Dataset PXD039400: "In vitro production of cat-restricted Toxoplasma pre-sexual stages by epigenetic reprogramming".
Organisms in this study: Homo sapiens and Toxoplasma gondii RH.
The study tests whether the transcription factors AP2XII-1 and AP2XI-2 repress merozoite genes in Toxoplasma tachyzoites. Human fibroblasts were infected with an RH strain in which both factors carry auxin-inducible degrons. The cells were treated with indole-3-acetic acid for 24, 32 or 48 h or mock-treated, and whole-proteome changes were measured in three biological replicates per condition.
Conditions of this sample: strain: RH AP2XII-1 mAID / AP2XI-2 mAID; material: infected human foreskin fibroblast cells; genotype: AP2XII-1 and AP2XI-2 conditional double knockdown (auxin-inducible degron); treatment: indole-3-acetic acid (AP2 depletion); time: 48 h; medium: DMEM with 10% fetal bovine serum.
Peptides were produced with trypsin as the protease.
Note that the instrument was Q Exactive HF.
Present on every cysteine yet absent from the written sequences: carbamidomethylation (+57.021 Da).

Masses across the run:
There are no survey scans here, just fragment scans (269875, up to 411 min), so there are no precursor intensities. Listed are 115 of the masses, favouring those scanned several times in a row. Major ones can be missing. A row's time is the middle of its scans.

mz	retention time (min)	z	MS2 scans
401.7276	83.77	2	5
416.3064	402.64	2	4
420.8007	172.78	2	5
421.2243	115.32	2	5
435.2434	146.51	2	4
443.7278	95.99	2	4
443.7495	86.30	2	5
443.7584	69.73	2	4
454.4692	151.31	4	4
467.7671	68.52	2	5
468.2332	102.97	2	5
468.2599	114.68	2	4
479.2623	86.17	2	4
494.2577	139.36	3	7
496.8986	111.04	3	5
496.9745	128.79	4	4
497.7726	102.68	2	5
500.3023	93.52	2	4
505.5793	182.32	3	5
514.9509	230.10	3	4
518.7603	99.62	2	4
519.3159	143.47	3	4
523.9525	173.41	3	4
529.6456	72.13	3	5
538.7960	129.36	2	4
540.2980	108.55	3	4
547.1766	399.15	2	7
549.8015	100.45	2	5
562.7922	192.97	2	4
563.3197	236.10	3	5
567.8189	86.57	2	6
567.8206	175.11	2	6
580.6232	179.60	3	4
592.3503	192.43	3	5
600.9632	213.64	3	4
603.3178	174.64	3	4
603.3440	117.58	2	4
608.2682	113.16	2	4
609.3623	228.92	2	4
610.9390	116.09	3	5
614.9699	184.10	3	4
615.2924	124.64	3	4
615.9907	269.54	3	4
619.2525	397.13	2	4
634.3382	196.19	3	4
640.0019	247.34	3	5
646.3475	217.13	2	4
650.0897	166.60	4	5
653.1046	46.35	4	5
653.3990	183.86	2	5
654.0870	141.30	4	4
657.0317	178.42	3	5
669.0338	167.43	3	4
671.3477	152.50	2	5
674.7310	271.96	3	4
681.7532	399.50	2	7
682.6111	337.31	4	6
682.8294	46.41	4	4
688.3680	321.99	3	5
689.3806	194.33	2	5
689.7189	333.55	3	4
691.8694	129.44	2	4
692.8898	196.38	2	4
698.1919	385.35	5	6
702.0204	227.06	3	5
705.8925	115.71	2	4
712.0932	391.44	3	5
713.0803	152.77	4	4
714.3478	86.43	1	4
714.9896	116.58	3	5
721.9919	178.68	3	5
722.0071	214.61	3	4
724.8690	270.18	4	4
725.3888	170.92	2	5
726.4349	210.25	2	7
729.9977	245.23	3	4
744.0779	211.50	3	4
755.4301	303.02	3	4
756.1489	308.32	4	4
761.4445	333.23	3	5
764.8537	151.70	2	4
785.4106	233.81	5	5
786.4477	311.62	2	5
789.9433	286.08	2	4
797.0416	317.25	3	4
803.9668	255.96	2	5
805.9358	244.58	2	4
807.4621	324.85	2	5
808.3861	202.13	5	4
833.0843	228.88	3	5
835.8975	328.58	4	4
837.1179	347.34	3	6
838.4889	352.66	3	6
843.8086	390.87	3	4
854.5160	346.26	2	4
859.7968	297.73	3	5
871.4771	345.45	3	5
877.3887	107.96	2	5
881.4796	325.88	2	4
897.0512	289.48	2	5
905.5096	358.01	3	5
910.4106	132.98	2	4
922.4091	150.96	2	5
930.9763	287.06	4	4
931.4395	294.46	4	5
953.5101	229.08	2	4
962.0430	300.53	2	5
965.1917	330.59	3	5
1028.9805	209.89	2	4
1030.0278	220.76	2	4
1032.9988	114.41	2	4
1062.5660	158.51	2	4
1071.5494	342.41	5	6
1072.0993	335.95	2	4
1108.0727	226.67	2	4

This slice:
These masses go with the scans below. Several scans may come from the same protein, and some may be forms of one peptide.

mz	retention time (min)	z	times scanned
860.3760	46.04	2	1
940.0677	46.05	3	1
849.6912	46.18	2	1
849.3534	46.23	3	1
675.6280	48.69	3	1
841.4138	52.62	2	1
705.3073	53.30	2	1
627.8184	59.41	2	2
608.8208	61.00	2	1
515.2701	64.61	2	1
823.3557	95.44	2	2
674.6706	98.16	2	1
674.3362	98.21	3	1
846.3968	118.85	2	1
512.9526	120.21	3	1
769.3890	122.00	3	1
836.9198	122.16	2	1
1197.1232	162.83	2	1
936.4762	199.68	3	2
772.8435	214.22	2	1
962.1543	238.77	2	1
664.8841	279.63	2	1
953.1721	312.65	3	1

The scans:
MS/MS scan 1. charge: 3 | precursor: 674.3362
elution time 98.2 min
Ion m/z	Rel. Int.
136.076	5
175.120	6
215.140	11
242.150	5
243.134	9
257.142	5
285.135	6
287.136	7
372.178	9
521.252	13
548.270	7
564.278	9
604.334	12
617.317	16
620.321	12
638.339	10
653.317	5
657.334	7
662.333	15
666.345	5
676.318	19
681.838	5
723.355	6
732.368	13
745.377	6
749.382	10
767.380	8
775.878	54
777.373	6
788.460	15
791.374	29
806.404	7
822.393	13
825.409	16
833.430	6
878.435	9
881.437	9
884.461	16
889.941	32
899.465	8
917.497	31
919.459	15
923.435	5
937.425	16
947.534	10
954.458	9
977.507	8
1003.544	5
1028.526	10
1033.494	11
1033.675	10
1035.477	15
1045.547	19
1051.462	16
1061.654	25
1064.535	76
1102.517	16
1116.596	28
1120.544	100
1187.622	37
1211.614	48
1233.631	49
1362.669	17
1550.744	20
Top hit: LEEVSTELSNKENELMR (confidence 0.99)
Ion assignments: 175.120 (y1); 215.140 (a2); 243.134 (b2); 372.178 (b3); 617.317 (y10++); 662.333 (y5); 681.838 (y11++); 723.355 (y12-H2O++); 732.368 (y12++); 775.878 (y13++); 791.374 (y6); 825.409 (y14++); 881.437 (y15-NH3++); 889.941 (y15++); 919.459 (y7); 954.458 (y16++); 1033.494 (y8); 1102.517 (b10); 1120.544 (y9); 1233.631 (y10); 1362.669 (y11); 1550.744 (y13)

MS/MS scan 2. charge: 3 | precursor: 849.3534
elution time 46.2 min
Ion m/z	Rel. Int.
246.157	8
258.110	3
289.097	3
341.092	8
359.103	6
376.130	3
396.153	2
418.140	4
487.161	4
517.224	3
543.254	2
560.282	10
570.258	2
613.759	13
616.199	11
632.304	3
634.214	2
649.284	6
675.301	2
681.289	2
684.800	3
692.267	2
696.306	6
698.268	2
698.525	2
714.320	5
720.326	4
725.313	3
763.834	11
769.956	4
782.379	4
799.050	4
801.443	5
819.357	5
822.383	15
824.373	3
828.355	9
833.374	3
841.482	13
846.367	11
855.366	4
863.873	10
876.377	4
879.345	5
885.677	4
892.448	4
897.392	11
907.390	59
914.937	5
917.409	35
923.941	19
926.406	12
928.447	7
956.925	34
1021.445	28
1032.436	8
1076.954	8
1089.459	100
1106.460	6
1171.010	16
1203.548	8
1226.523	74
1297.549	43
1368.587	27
Top hit: ESCQEVSAESAAAHGDAGNDQADAR (confidence 0.99)
Ion assignments: 246.157 (y2); 258.110 (int(QE)); 289.097 (int(CQ)); 359.103 (b3-H2O); 376.130 (int(SCQ)); 418.140 (int(CQE)); 487.161 (b4-H2O); 543.254 (y5-NH3); 560.282 (y5); 613.759 (y12++); 616.199 (b5-H2O); 634.214 (b5); 649.284 (y13++); 675.301 (y6); 684.800 (y14++); 720.326 (y15++); 763.834 (y16++); 819.357 (y17-H2O++); 828.355 (y17++); 846.367 (y8); 855.366 (y18-NH3++); 863.873 (y18++); 907.390 (y19++); 917.409 (y9); 956.925 (y20++); 1021.445 (y21++); 1032.436 (y10); 1076.954 (y22-NH3++); 1089.459 (y11); 1226.523 (y12); 1297.549 (y13); 1368.587 (y14)

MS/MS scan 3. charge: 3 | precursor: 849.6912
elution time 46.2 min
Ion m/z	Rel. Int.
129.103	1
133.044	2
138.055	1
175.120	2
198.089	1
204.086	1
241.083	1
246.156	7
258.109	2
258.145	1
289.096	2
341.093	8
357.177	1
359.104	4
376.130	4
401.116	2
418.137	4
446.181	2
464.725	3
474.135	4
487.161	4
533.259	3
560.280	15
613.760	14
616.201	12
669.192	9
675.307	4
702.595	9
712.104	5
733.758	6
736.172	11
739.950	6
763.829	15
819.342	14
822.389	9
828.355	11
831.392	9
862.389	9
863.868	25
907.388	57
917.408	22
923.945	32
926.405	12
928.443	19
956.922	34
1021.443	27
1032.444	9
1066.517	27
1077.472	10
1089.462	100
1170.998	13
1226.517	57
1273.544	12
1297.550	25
Top hit: ESCQEVSAESAAAHGDAGNDQADAR via the M+1 peak (confidence 0.99)
Ion assignments: 133.044 (Imm-C(cam)); 175.120 (y1); 246.156 (y2); 258.109 (int(QE)); 258.145 (int(VSA)); 289.096 (int(CQ)); 357.177 (int(QEV)); 359.104 (b3-H2O); 376.130 (int(SCQ)); 418.137 (int(CQE)); 487.161 (b4-H2O); 560.280 (y5); 613.760 (y12++); 616.201 (b5-H2O); 675.307 (y6); 763.829 (y16++); 819.342 (y17-H2O++); 828.355 (y17++); 863.868 (y18++); 907.388 (y19++); 917.408 (y9); 956.922 (y20++); 1021.443 (y21++); 1032.444 (y10); 1089.462 (y11); 1226.517 (y12); 1297.550 (y13)

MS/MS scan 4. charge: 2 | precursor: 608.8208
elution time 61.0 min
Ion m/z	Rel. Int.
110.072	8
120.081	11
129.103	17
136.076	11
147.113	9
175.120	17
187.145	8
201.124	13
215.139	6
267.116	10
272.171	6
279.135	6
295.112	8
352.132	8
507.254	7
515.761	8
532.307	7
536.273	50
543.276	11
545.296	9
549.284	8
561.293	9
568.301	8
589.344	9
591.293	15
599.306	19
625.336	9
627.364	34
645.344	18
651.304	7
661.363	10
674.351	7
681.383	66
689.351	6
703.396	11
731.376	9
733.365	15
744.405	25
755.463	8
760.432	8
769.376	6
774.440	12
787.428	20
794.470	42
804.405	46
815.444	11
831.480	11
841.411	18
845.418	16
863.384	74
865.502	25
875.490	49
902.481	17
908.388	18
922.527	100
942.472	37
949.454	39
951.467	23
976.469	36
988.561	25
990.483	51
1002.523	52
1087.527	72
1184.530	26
Top hit: M[Oxidation]FGALAGHLQR (confidence 0.99)
Ion assignments: 110.072 (Imm-H); 120.081 (Imm-F); 175.120 (y1); 267.116 (a2); 295.112 (b2); 352.132 (b3); 681.383 (y6); 794.470 (y7); 865.502 (y8); 922.527 (y9)
Likely interfering peptide: GEESAVMLEPR (2+), giving 272.171 (y2); 645.344 (y5); 744.405 (y6); 815.444 (y7); 902.481 (y8)

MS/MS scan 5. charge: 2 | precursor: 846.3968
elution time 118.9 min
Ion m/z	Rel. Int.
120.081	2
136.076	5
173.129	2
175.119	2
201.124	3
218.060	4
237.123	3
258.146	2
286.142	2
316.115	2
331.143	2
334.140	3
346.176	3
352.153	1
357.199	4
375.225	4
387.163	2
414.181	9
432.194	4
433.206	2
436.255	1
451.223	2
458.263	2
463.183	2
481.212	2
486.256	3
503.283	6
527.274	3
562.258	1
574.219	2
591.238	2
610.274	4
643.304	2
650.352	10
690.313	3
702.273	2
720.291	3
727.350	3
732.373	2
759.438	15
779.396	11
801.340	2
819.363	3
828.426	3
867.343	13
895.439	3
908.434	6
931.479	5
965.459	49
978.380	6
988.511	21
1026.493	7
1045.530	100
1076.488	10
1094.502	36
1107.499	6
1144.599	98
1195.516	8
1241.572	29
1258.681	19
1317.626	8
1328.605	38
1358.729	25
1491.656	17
Top hit: VTYSFEGEEFQVEK (confidence 0.99)
Ion assignments: 120.081 (Imm-F); 136.076 (Imm-Y); 173.129 (a2); 201.124 (b2); 258.146 (y2-H2O); 316.115 (int(EGE)); 334.140 (int(FEG)); 346.176 (b3-H2O); 352.153 (int(TYS)); 375.225 (y3); 433.206 (b4-H2O); 451.223 (b4); 463.183 (int(FEGE)); 486.256 (y4-NH3); 503.283 (y4); 650.352 (y5); 779.396 (y6); 908.434 (y7); 965.459 (y8); 1076.488 (y9-H2O); 1094.502 (y9); 1241.572 (y10); 1328.605 (y11); 1491.656 (y12)
Likely interfering peptide: GCITIVGGGDTAALVER (2+), giving 175.119 (y1); 218.060 (b2); 331.143 (b3); 432.194 (b4); 759.438 (y7); 988.511 (y10); 1045.530 (y11); 1144.599 (y12); 1358.729 (y14)

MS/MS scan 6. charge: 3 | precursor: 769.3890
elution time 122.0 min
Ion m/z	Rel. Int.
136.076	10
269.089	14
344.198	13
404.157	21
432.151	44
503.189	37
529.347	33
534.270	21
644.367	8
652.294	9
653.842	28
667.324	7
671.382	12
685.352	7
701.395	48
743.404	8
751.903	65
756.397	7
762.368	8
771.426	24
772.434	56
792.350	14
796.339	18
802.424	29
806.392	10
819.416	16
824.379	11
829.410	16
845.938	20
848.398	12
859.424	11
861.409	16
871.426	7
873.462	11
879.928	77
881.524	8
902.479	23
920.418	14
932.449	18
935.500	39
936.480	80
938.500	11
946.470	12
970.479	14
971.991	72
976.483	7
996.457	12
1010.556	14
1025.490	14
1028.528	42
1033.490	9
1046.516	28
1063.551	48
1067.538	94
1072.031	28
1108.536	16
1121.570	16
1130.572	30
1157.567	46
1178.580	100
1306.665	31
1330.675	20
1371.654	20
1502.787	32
Top hit: YSLAITCSREDEPLGTAGPIR (confidence 0.90)
Ion assignments: 136.076 (Imm-Y); 671.382 (y7); 829.410 (y15++); 871.426 (y16-NH3++); 879.928 (y16++); 881.524 (y9); 936.480 (y17++); 971.991 (y18++); 1010.556 (y10); 1028.528 (y19++); 1063.551 (y20-NH3++); 1072.031 (y20++)

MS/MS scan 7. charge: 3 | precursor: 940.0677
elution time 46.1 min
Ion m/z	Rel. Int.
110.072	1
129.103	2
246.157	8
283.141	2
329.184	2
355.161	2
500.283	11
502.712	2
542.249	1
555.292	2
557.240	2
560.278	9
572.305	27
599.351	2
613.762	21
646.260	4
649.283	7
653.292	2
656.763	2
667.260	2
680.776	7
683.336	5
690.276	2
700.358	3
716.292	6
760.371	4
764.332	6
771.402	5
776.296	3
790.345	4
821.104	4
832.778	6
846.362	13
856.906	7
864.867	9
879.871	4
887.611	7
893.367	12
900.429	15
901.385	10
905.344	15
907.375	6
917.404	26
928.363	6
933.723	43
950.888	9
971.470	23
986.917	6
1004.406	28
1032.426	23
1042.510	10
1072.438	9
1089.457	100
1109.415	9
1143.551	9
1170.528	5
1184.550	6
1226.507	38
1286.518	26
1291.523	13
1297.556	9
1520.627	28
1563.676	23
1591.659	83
Top hit: DRESCQEVSAESAAAHGDAGNDQADAR via the M+1 peak (confidence 0.90)
Ion assignments: 110.072 (Imm-H); 246.157 (y2); 502.712 (b8++); 560.278 (y5); 613.762 (y12++); 646.260 (b11++); 649.283 (y13++); 680.776 (b12-H2O++); 716.292 (b13-H2O++); 776.296 (b6); 846.362 (y8); 864.867 (b16++); 893.367 (b17++); 901.385 (y26+++); 905.344 (b7); 907.375 (y19++); 917.404 (y9); 933.723 (precursor-H2O+++); 950.888 (b18++); 1004.406 (b8); 1032.426 (y10); 1072.438 (y11-NH3); 1089.457 (y11); 1226.507 (y12); 1286.518 (b25++); 1291.523 (b11); 1297.556 (y13); 1520.627 (b14); 1563.676 (a15); 1591.659 (b15)

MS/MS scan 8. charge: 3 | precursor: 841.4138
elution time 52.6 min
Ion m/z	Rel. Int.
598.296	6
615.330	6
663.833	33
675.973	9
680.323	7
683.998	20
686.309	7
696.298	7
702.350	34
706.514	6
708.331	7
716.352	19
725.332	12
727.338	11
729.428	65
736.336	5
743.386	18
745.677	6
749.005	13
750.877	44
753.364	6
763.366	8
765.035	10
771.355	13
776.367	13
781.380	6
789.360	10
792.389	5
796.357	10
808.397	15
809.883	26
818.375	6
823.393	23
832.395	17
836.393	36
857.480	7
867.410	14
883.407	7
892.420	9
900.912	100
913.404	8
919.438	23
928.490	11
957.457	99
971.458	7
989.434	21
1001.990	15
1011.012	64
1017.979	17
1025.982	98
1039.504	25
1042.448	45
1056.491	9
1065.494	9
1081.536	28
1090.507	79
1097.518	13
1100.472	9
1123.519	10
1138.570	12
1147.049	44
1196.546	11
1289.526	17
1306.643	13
Top hit: TKIEHIEETDYTYRPQGSAAGR (confidence 0.90)
Ion assignments: 663.833 (y12++); 680.323 (b11++); 727.338 (y19+++); 743.386 (y8); 765.035 (y20+++); 836.393 (y15++); 900.912 (y16++); 957.457 (y17++); 1025.982 (y18++); 1090.507 (y19++); 1147.049 (y20++)

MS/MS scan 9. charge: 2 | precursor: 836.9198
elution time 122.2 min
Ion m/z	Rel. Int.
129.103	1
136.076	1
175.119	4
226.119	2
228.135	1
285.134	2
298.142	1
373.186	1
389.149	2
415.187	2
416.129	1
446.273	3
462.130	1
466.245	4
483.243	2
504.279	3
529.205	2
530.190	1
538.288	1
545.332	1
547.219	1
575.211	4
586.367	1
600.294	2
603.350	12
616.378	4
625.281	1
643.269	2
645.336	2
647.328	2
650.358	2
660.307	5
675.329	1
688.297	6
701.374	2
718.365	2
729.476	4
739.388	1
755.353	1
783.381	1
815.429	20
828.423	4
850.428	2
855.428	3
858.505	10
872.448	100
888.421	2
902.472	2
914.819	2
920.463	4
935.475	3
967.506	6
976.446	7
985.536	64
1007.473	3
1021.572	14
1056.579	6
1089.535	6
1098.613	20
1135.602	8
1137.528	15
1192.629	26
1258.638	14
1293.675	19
Top hit: IGEDCLIGPDVTIDR (confidence 0.99)
Ion assignments: 175.119 (y1); 389.149 (int(DCL)); 415.187 (b4); 462.130 (int(GEDC)); 504.279 (y4); 547.219 (a5); 575.211 (b5); 603.350 (y5); 660.307 (a6); 688.297 (b6); 718.365 (y6); 783.381 (b7-H2O); 815.429 (y7); 855.428 (y8-NH3); 872.448 (y8); 967.506 (y9-H2O); 985.536 (y9); 1098.613 (y10); 1258.638 (y11)
Likely interfering peptide: YSQTGNYELAVALSR (2+), giving 446.273 (y4); 616.378 (y6); 858.505 (y8); 1021.572 (y9); 1192.629 (y11); 1293.675 (y12)

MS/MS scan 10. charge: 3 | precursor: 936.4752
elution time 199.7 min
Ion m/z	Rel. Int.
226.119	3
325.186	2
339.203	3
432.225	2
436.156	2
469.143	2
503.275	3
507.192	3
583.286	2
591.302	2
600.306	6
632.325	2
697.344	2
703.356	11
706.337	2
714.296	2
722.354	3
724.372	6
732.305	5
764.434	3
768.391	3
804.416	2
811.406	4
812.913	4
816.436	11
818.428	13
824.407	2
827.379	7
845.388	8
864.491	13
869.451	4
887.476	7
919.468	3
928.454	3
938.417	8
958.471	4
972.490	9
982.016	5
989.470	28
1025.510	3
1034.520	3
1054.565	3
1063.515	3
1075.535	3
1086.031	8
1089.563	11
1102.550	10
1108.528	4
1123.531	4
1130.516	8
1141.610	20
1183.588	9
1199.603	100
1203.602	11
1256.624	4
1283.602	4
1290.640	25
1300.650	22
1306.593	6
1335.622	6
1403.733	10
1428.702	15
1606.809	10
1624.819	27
Top hit: ELDASSELPQLPVQTPLGNSAEVAADR (confidence 0.90)
Ion assignments: 226.119 (int(PQ)); 325.186 (int(PVQ)); 339.203 (int(LPQ)); 432.225 (y4); 591.302 (y12-H2O++); 600.306 (y12++); 706.337 (y14-NH3++); 714.296 (b7-H2O); 732.305 (b7); 804.416 (y16-NH3++); 812.913 (y16++); 827.379 (b8-H2O); 845.388 (b8); 869.451 (y17++); 982.016 (y19++); 989.470 (y10); 1102.550 (y11); 1183.588 (b11); 1199.603 (y12); 1300.650 (y13); 1428.702 (y14); 1606.809 (y16-H2O); 1624.819 (y16)

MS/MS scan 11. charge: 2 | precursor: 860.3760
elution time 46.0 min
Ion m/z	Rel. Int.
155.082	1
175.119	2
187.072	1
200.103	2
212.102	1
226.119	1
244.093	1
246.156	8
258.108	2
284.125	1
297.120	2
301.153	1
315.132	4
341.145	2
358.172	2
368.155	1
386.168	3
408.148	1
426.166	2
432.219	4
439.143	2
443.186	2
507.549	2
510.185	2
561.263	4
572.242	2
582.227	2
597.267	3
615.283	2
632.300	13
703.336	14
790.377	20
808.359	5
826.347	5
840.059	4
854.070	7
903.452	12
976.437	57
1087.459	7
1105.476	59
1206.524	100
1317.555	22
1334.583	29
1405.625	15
Top hit: GAADAQTEDASAAEADAR (confidence 0.99)
Ion assignments: 175.119 (y1); 187.072 (int(AD)); 200.103 (b3); 246.156 (y2); 258.108 (int(AAD)); 297.120 (b4-H2O); 301.153 (int(AQT)); 315.132 (b4); 358.172 (a5); 368.155 (b5-H2O); 386.168 (b5); 432.219 (y4); 561.263 (y5); 597.267 (b7-H2O); 632.300 (y6); 703.336 (y7); 790.377 (y8); 976.437 (y10); 1087.459 (y11-H2O); 1105.476 (y11); 1206.524 (y12); 1317.555 (y13-NH3); 1334.583 (y13); 1405.625 (y14)

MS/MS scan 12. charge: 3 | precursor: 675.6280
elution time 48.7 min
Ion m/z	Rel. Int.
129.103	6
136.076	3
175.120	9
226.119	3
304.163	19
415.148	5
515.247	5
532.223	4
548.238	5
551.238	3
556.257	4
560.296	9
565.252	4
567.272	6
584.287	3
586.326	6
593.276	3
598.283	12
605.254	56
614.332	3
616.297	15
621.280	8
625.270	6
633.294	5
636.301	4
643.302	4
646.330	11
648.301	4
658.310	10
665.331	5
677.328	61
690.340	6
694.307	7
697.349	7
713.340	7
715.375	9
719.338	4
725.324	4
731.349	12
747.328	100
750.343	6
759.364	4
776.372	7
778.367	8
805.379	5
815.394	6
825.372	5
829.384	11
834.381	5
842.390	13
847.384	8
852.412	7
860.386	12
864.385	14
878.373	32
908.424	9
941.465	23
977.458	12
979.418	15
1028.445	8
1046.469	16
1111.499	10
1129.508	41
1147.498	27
Top hit: ESSEVKAEGETMAAGEDER (confidence 0.99)
Ion assignments: 175.120 (y1); 304.163 (y2); 415.148 (b4-H2O); 532.223 (b5); 548.238 (y4); 565.252 (b11-H2O++); 605.254 (y5); 643.302 (b6-NH3); 713.340 (b7-H2O); 731.349 (b7); 747.328 (y7); 842.390 (b8-H2O); 860.386 (b8); 878.373 (y8); 979.418 (y9); 1028.445 (b10-H2O); 1046.469 (b10); 1129.508 (b11-H2O); 1147.498 (b11)

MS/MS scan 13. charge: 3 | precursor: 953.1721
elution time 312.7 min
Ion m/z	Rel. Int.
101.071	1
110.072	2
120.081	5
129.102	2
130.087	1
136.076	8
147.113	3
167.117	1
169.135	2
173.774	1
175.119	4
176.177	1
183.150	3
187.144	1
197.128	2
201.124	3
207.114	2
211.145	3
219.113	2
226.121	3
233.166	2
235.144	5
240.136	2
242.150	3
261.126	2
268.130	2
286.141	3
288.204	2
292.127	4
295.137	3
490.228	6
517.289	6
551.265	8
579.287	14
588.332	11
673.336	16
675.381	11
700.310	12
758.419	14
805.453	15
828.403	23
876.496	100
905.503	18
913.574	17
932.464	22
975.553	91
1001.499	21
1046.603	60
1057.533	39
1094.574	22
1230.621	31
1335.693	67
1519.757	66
Top hit: AGVDHVILAVAYQPSTLM[Oxidation]DALSALEQK via the M+1 peak (confidence 0.90)
Ion assignments: 101.071 (a2); 110.072 (Imm-H); 129.102 (y1-H2O); 130.087 (y1-NH3); 136.076 (Imm-Y); 147.113 (y1); 201.124 (int(LS)); 242.150 (int(AVA)); 261.126 (int(LM[Oxidation])); 268.130 (int(PST-H2O)); 286.141 (int(PST)); 292.127 (int(YQ)); 517.289 (y4); 579.287 (b6); 588.332 (y5); 675.381 (y6); 805.453 (b8); 876.496 (b9); 932.464 (y17-H2O++); 975.553 (b10); 1046.603 (b11); 1335.693 (y12); 1519.757 (y14)

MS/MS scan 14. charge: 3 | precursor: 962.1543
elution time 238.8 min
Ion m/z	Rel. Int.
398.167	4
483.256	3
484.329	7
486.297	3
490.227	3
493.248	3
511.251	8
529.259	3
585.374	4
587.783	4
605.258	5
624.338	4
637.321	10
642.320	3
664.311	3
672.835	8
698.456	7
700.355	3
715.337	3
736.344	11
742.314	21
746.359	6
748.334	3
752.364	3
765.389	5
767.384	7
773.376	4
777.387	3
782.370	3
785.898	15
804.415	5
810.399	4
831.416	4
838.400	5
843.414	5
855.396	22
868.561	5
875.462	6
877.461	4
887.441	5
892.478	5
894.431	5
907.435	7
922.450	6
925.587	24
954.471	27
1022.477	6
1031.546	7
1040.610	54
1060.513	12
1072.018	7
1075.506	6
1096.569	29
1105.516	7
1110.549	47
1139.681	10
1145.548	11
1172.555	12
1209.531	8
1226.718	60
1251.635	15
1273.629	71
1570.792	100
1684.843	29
Top hit: GAEGTILVTEVENPSIYGVVLHDEEGR via the M+1 peak (confidence 0.90)
Ion assignments: 398.167 (b5-H2O); 490.227 (y4); 511.251 (b6-H2O); 529.259 (b6); 605.258 (y5); 624.338 (b7-H2O); 637.321 (y11++); 742.314 (y6); 777.387 (y14-NH3++); 785.898 (y14++); 855.396 (y7); 907.435 (y16++); 954.471 (y8); 1072.018 (y19++); 1110.549 (y10); 1273.629 (y11); 1570.792 (y14); 1684.843 (y15)

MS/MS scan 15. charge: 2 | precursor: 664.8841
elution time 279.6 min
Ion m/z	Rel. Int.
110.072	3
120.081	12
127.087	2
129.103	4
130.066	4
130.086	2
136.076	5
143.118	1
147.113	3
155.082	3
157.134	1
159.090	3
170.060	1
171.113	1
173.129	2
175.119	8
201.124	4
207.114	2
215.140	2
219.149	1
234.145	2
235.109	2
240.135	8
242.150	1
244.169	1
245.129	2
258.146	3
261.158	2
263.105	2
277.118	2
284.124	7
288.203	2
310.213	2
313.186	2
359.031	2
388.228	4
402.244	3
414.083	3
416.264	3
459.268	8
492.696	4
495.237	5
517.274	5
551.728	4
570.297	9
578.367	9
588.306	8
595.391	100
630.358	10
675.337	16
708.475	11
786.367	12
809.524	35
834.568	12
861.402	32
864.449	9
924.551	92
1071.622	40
Top hit: GSLFDTLPPLLR (confidence 0.99)
Ion assignments: 120.081 (Imm-F); 173.129 (int(SL-CO)); 175.119 (y1); 201.124 (int(SL)); 215.140 (int(TL)); 235.109 (int(FD-CO)); 240.135 (b3-H2O); 258.146 (b3); 261.158 (int(LF)); 263.105 (int(FD)); 288.203 (y2); 578.367 (y5-NH3); 595.391 (y5); 708.475 (y6); 809.524 (y7); 924.551 (y8); 1071.622 (y9)

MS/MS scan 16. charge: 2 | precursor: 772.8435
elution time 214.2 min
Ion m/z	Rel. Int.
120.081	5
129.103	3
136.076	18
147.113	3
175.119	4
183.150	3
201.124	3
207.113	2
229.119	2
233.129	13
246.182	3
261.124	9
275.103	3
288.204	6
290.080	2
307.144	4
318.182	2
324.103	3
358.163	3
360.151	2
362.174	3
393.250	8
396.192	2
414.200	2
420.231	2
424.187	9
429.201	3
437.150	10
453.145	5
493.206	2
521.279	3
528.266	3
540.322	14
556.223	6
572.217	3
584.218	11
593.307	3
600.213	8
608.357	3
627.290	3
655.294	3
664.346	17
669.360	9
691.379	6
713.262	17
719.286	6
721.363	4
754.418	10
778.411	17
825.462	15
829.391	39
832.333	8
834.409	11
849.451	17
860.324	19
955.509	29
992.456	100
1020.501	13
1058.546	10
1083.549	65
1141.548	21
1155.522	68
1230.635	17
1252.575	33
Top hit: [Acetyl]-SYPYYCEFFVK (confidence 0.99)
Ion assignments: 120.081 (Imm-F); 129.103 (y1-H2O); 136.076 (Imm-Y); 147.113 (y1); 233.129 (int(YP-CO)); 246.182 (y2); 261.124 (int(YP)); 275.103 (b2-H2O); 290.080 (int(CE)); 324.103 (int(YC)); 362.174 (a3); 393.250 (y3); 424.187 (int(YPY)); 437.150 (int(CEF)); 453.145 (int(YCE)); 540.322 (y4); 584.218 (int(PYYC)); 600.213 (int(YCEF)); 669.360 (y5); 713.262 (int(PYYCE)); 829.391 (y6); 992.456 (y7); 1155.522 (y8); 1252.575 (y9)
Likely interfering peptide: AYWQVHLDQVEVASGLTLCK (3+), giving 307.144 (y2); 420.231 (y3); 521.279 (y4); 691.379 (y6); 778.411 (y7); 849.451 (y8); 1141.548 (b9)

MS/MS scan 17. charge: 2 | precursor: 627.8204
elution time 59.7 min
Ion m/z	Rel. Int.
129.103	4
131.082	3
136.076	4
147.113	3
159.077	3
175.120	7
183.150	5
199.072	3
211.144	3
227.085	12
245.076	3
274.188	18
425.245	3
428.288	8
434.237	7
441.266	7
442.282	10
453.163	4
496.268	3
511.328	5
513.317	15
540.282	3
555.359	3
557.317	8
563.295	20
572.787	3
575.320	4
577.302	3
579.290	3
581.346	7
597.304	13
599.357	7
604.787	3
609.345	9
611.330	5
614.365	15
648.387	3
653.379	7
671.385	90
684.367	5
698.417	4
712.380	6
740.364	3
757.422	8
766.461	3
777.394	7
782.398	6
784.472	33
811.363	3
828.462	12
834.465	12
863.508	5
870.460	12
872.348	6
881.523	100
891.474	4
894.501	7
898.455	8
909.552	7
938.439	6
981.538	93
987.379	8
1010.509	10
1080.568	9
Top hit: EDEPLGTAGPIR (confidence 0.99)
Ion assignments: 131.082 (int(GT-CO)); 159.077 (int(GT)); 175.120 (y1); 183.150 (int(PL-CO)); 211.144 (int(PL)); 245.076 (b2); 441.266 (y9++); 442.282 (y4); 453.163 (b4-H2O); 513.317 (y5); 563.295 (y11++); 614.365 (y6); 653.379 (y7-H2O); 671.385 (y7); 766.461 (y8-H2O); 784.472 (y8); 863.508 (y9-H2O); 881.523 (y9)

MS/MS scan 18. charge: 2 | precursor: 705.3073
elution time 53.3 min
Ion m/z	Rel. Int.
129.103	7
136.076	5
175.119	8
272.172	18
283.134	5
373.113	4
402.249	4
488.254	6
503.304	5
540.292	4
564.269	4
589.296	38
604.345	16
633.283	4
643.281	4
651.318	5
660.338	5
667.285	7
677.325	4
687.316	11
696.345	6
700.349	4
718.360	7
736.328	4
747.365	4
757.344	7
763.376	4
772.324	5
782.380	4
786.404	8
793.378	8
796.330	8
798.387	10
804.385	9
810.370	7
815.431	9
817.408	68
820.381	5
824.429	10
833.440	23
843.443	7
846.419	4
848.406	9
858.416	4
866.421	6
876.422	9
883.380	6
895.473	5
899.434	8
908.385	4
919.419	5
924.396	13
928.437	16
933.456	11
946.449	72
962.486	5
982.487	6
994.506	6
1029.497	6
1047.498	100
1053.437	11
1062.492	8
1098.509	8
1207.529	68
Top hit: AMCTELDTSEPR (confidence 0.99)
Ion assignments: 175.119 (y1); 272.172 (y2); 589.296 (y5); 817.408 (y7); 928.437 (y8-H2O); 946.449 (y8); 1029.497 (y9-H2O); 1047.498 (y9); 1207.529 (y10)

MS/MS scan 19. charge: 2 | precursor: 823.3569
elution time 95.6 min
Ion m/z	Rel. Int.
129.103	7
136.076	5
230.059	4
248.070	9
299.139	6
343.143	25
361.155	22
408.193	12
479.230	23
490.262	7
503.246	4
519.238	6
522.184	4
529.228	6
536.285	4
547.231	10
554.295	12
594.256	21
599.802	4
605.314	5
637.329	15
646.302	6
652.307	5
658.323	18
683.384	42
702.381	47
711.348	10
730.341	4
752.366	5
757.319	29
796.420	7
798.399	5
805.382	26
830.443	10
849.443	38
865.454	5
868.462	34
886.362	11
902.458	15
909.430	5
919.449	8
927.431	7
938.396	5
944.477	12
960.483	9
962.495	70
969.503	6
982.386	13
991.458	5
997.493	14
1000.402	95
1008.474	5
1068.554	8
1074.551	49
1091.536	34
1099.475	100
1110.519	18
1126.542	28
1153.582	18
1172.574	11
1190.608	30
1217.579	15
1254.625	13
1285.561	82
Top hit: CSLWVNEYDACTK (confidence 0.99)
Ion assignments: 129.103 (y1-H2O); 136.076 (Imm-Y); 230.059 (b2-H2O); 248.070 (b2); 343.143 (b3-H2O); 361.155 (b3); 408.193 (y3); 479.230 (y4); 519.238 (a4); 522.184 (int(NEYD)); 529.228 (b4-H2O); 547.231 (b4); 594.256 (y5); 646.302 (b5); 757.319 (y6); 886.362 (y7); 982.386 (y8-H2O); 1000.402 (y8); 1099.475 (y9); 1285.561 (y10)

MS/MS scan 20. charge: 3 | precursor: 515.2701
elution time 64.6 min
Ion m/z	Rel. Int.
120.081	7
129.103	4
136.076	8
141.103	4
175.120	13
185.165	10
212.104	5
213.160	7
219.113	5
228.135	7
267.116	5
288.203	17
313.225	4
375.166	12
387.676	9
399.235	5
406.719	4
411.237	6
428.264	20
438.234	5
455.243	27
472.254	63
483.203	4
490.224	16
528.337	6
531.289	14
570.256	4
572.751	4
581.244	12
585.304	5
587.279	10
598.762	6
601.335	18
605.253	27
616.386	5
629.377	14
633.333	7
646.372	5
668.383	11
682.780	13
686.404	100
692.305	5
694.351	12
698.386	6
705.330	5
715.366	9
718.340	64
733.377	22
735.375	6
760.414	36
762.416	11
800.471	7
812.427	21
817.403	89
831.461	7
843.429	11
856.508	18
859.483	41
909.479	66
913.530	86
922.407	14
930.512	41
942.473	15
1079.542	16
Top hit: FPNYIPPKDPAER (confidence 0.99)
Ion assignments: 120.081 (Imm-F); 136.076 (Imm-Y); 175.120 (y1); 375.166 (int(PNY)); 406.719 (y7++); 438.234 (int(PPKD)); 455.243 (y8++); 472.254 (y4); 570.256 (y5-NH3); 585.304 (b10++); 587.279 (y5); 715.366 (y6); 812.427 (y7); 909.479 (y8)

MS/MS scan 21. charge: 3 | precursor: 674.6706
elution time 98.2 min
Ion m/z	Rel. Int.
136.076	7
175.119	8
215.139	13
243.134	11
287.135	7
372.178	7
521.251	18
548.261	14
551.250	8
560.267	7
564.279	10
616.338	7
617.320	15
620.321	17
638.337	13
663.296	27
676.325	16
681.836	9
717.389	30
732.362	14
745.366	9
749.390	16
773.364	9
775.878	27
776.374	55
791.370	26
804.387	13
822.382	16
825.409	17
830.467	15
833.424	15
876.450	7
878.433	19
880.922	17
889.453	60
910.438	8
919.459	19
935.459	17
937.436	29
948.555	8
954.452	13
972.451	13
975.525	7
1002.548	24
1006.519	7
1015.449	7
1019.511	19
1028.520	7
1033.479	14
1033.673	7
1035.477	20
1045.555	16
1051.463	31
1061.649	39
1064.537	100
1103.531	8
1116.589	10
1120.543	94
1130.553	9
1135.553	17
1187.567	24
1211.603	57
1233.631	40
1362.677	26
Top hit: LEEVSTELSNKENELMR via the M+1 peak (confidence 0.99)
Ion assignments: 175.119 (y1); 215.139 (a2); 243.134 (b2); 372.178 (b3); 617.320 (y10++); 681.836 (y11++); 732.362 (y12++); 773.364 (y6-H2O); 775.878 (y13++); 776.374 (y13++ isotope); 791.370 (y6); 825.409 (y14++); 880.922 (y15-H2O++); 919.459 (y7); 954.452 (y16++); 1103.531 (y9-NH3); 1120.543 (y9); 1233.631 (y10); 1362.677 (y11)

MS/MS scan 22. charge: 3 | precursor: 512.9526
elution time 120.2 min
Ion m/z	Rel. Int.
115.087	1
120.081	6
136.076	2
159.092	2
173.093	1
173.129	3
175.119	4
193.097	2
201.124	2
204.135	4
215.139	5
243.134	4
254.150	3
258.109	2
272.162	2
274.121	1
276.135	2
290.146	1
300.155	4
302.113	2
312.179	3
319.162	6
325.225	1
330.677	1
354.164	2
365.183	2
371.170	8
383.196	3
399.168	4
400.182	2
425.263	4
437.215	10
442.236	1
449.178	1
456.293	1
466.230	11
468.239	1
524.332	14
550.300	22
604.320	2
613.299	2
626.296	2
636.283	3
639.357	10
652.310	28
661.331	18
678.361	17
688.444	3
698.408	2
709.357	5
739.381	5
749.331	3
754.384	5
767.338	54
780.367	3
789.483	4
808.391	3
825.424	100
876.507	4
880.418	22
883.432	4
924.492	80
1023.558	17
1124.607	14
Top hit: IEGLTVVGEDVHIR (confidence 0.99)
Ion assignments: 173.129 (int(TV-CO)); 175.119 (y1); 201.124 (int(TV)); 215.139 (a2); 243.134 (b2); 272.162 (a3); 300.155 (b3); 425.263 (y3); 524.332 (y4); 639.357 (y5); 808.391 (y7-NH3); 825.424 (y7); 924.492 (y8); 1023.558 (y9); 1124.607 (y10)
Likely interfering peptide: AAIDWFDGK (2+), giving 204.135 (y2); 319.162 (y3); 466.230 (y4); 652.310 (y5); 767.338 (y6); 880.418 (y7)

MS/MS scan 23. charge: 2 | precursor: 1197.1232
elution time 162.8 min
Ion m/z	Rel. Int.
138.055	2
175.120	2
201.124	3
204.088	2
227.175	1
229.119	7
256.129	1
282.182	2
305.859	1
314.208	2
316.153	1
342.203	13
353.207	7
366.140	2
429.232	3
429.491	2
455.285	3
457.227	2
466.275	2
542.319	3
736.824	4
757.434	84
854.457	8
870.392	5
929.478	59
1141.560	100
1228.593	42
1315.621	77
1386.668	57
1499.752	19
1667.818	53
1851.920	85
Top hit: DLLLSPSPALASSPDGN[Deamidated]GGGAAAVVR (confidence 0.98)
Ion assignments: 175.120 (y1); 201.124 (a2); 227.175 (int(LL)); 229.119 (b2); 256.129 (int(SPA)); 282.182 (int(PAL)); 314.208 (a3); 342.203 (b3); 455.285 (b4); 542.319 (b5); 757.434 (y9); 929.478 (y11); 1141.560 (y13); 1228.593 (y14); 1315.621 (y15); 1386.668 (y16); 1499.752 (y17); 1667.818 (y19); 1851.920 (y21)

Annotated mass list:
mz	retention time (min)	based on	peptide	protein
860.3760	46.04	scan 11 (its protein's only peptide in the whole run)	GAADAQTEDASAAEADAR	Transmembrane protein (A0A7J6K0T3) (rests on one peptide)
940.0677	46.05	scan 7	DRESCQEVSAESAAAHGDAGNDQADAR via the M+1 peak	mannose-1-phosphate guanylyltransferase (A0A7J6K3Z6)
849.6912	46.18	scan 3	ESCQEVSAESAAAHGDAGNDQADAR via the M+1 peak	mannose-1-phosphate guanylyltransferase (A0A7J6K3Z6)
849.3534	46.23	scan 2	ESCQEVSAESAAAHGDAGNDQADAR	mannose-1-phosphate guanylyltransferase (A0A7J6K3Z6)
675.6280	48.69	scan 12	ESSEVKAEGETMAAGEDER	Nuclear factor NF2 (B9PSF0)
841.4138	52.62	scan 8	TKIEHIEETDYTYRPQGSAAGR	Nuclear factor NF2 (B9PSF0)
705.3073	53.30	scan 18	AMCTELDTSEPR	Nuclear factor NF2 (B9PSF0)
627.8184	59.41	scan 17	EDEPLGTAGPIR	mannose-1-phosphate guanylyltransferase (A0A7J6K3Z6)
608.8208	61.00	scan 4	M[Oxidation]FGALAGHLQR	Nuclear factor NF2 (B9PSF0)
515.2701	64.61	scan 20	FPNYIPPKDPAER	Putative ubiquinol-cytochrome c reductase hinge protein (A0A125YUA6)
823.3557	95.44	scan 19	CSLWVNEYDACTK	Putative ubiquinol-cytochrome c reductase hinge protein (A0A125YUA6)
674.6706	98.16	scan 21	LEEVSTELSNKENELMR via the M+1 peak	Nuclear factor NF2 (B9PSF0)
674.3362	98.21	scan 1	LEEVSTELSNKENELMR	Nuclear factor NF2 (B9PSF0)
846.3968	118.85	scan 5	VTYSFEGEEFQVEK	Nuclear factor NF2 (B9PSF0)
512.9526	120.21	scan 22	IEGLTVVGEDVHIR	mannose-1-phosphate guanylyltransferase (A0A7J6K3Z6)
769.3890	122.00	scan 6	YSLAITCSREDEPLGTAGPIR	mannose-1-phosphate guanylyltransferase (A0A7J6K3Z6)
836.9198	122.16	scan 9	IGEDCLIGPDVTIDR	mannose-1-phosphate guanylyltransferase (A0A7J6K3Z6)
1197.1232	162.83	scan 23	DLLLSPSPALASSPDGN[Deamidated]GGGAAAVVR	mannose-1-phosphate guanylyltransferase (A0A7J6K3Z6)
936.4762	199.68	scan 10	ELDASSELPQLPVQTPLGNSAEVAADR	Nuclear factor NF2 (B9PSF0)
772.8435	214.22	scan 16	[Acetyl]-SYPYYCEFFVK	Putative ubiquinol-cytochrome c reductase hinge protein (A0A125YUA6)
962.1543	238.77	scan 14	GAEGTILVTEVENPSIYGVVLHDEEGR via the M+1 peak	mannose-1-phosphate guanylyltransferase (A0A7J6K3Z6)
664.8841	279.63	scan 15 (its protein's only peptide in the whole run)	GSLFDTLPPLLR	Phosphatidate cytidylyltransferase, mitochondrial (A0A0F7VCH0) (rests on one peptide)
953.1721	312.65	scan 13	AGVDHVILAVAYQPSTLM[Oxidation]DALSALEQK via the M+1 peak	mannose-1-phosphate guanylyltransferase (A0A7J6K3Z6)

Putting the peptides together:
- Scans 1, 4, 5, 8, 10, 12, 18 and 21: 7 peptides of Nuclear factor NF2 (BN1205_033970, B9PSF0, Toxoplasma gondii). These scans cover residues 52-92, 110-120, 174-190, 236-257 and 261-291 of its 313 residues.
- Scans 2, 3, 6, 7, 9, 13, 14, 17, 22 and 23: 9 peptides of mannose-1-phosphate guanylyltransferase (TGRH88_072020, A0A7J6K3Z6, Toxoplasma gondii). These scans cover residues 44-91, 95-120, 127-153, 185-211, 340-354 and 398-411 of its 439 residues.
- Scans 16, 19 and 20: 3 peptides of Putative ubiquinol-cytochrome c reductase hinge protein (BN1205_011230, A0A125YUA6, Toxoplasma gondii). These scans cover residues 2-25 and 41-53 of its 89 residues.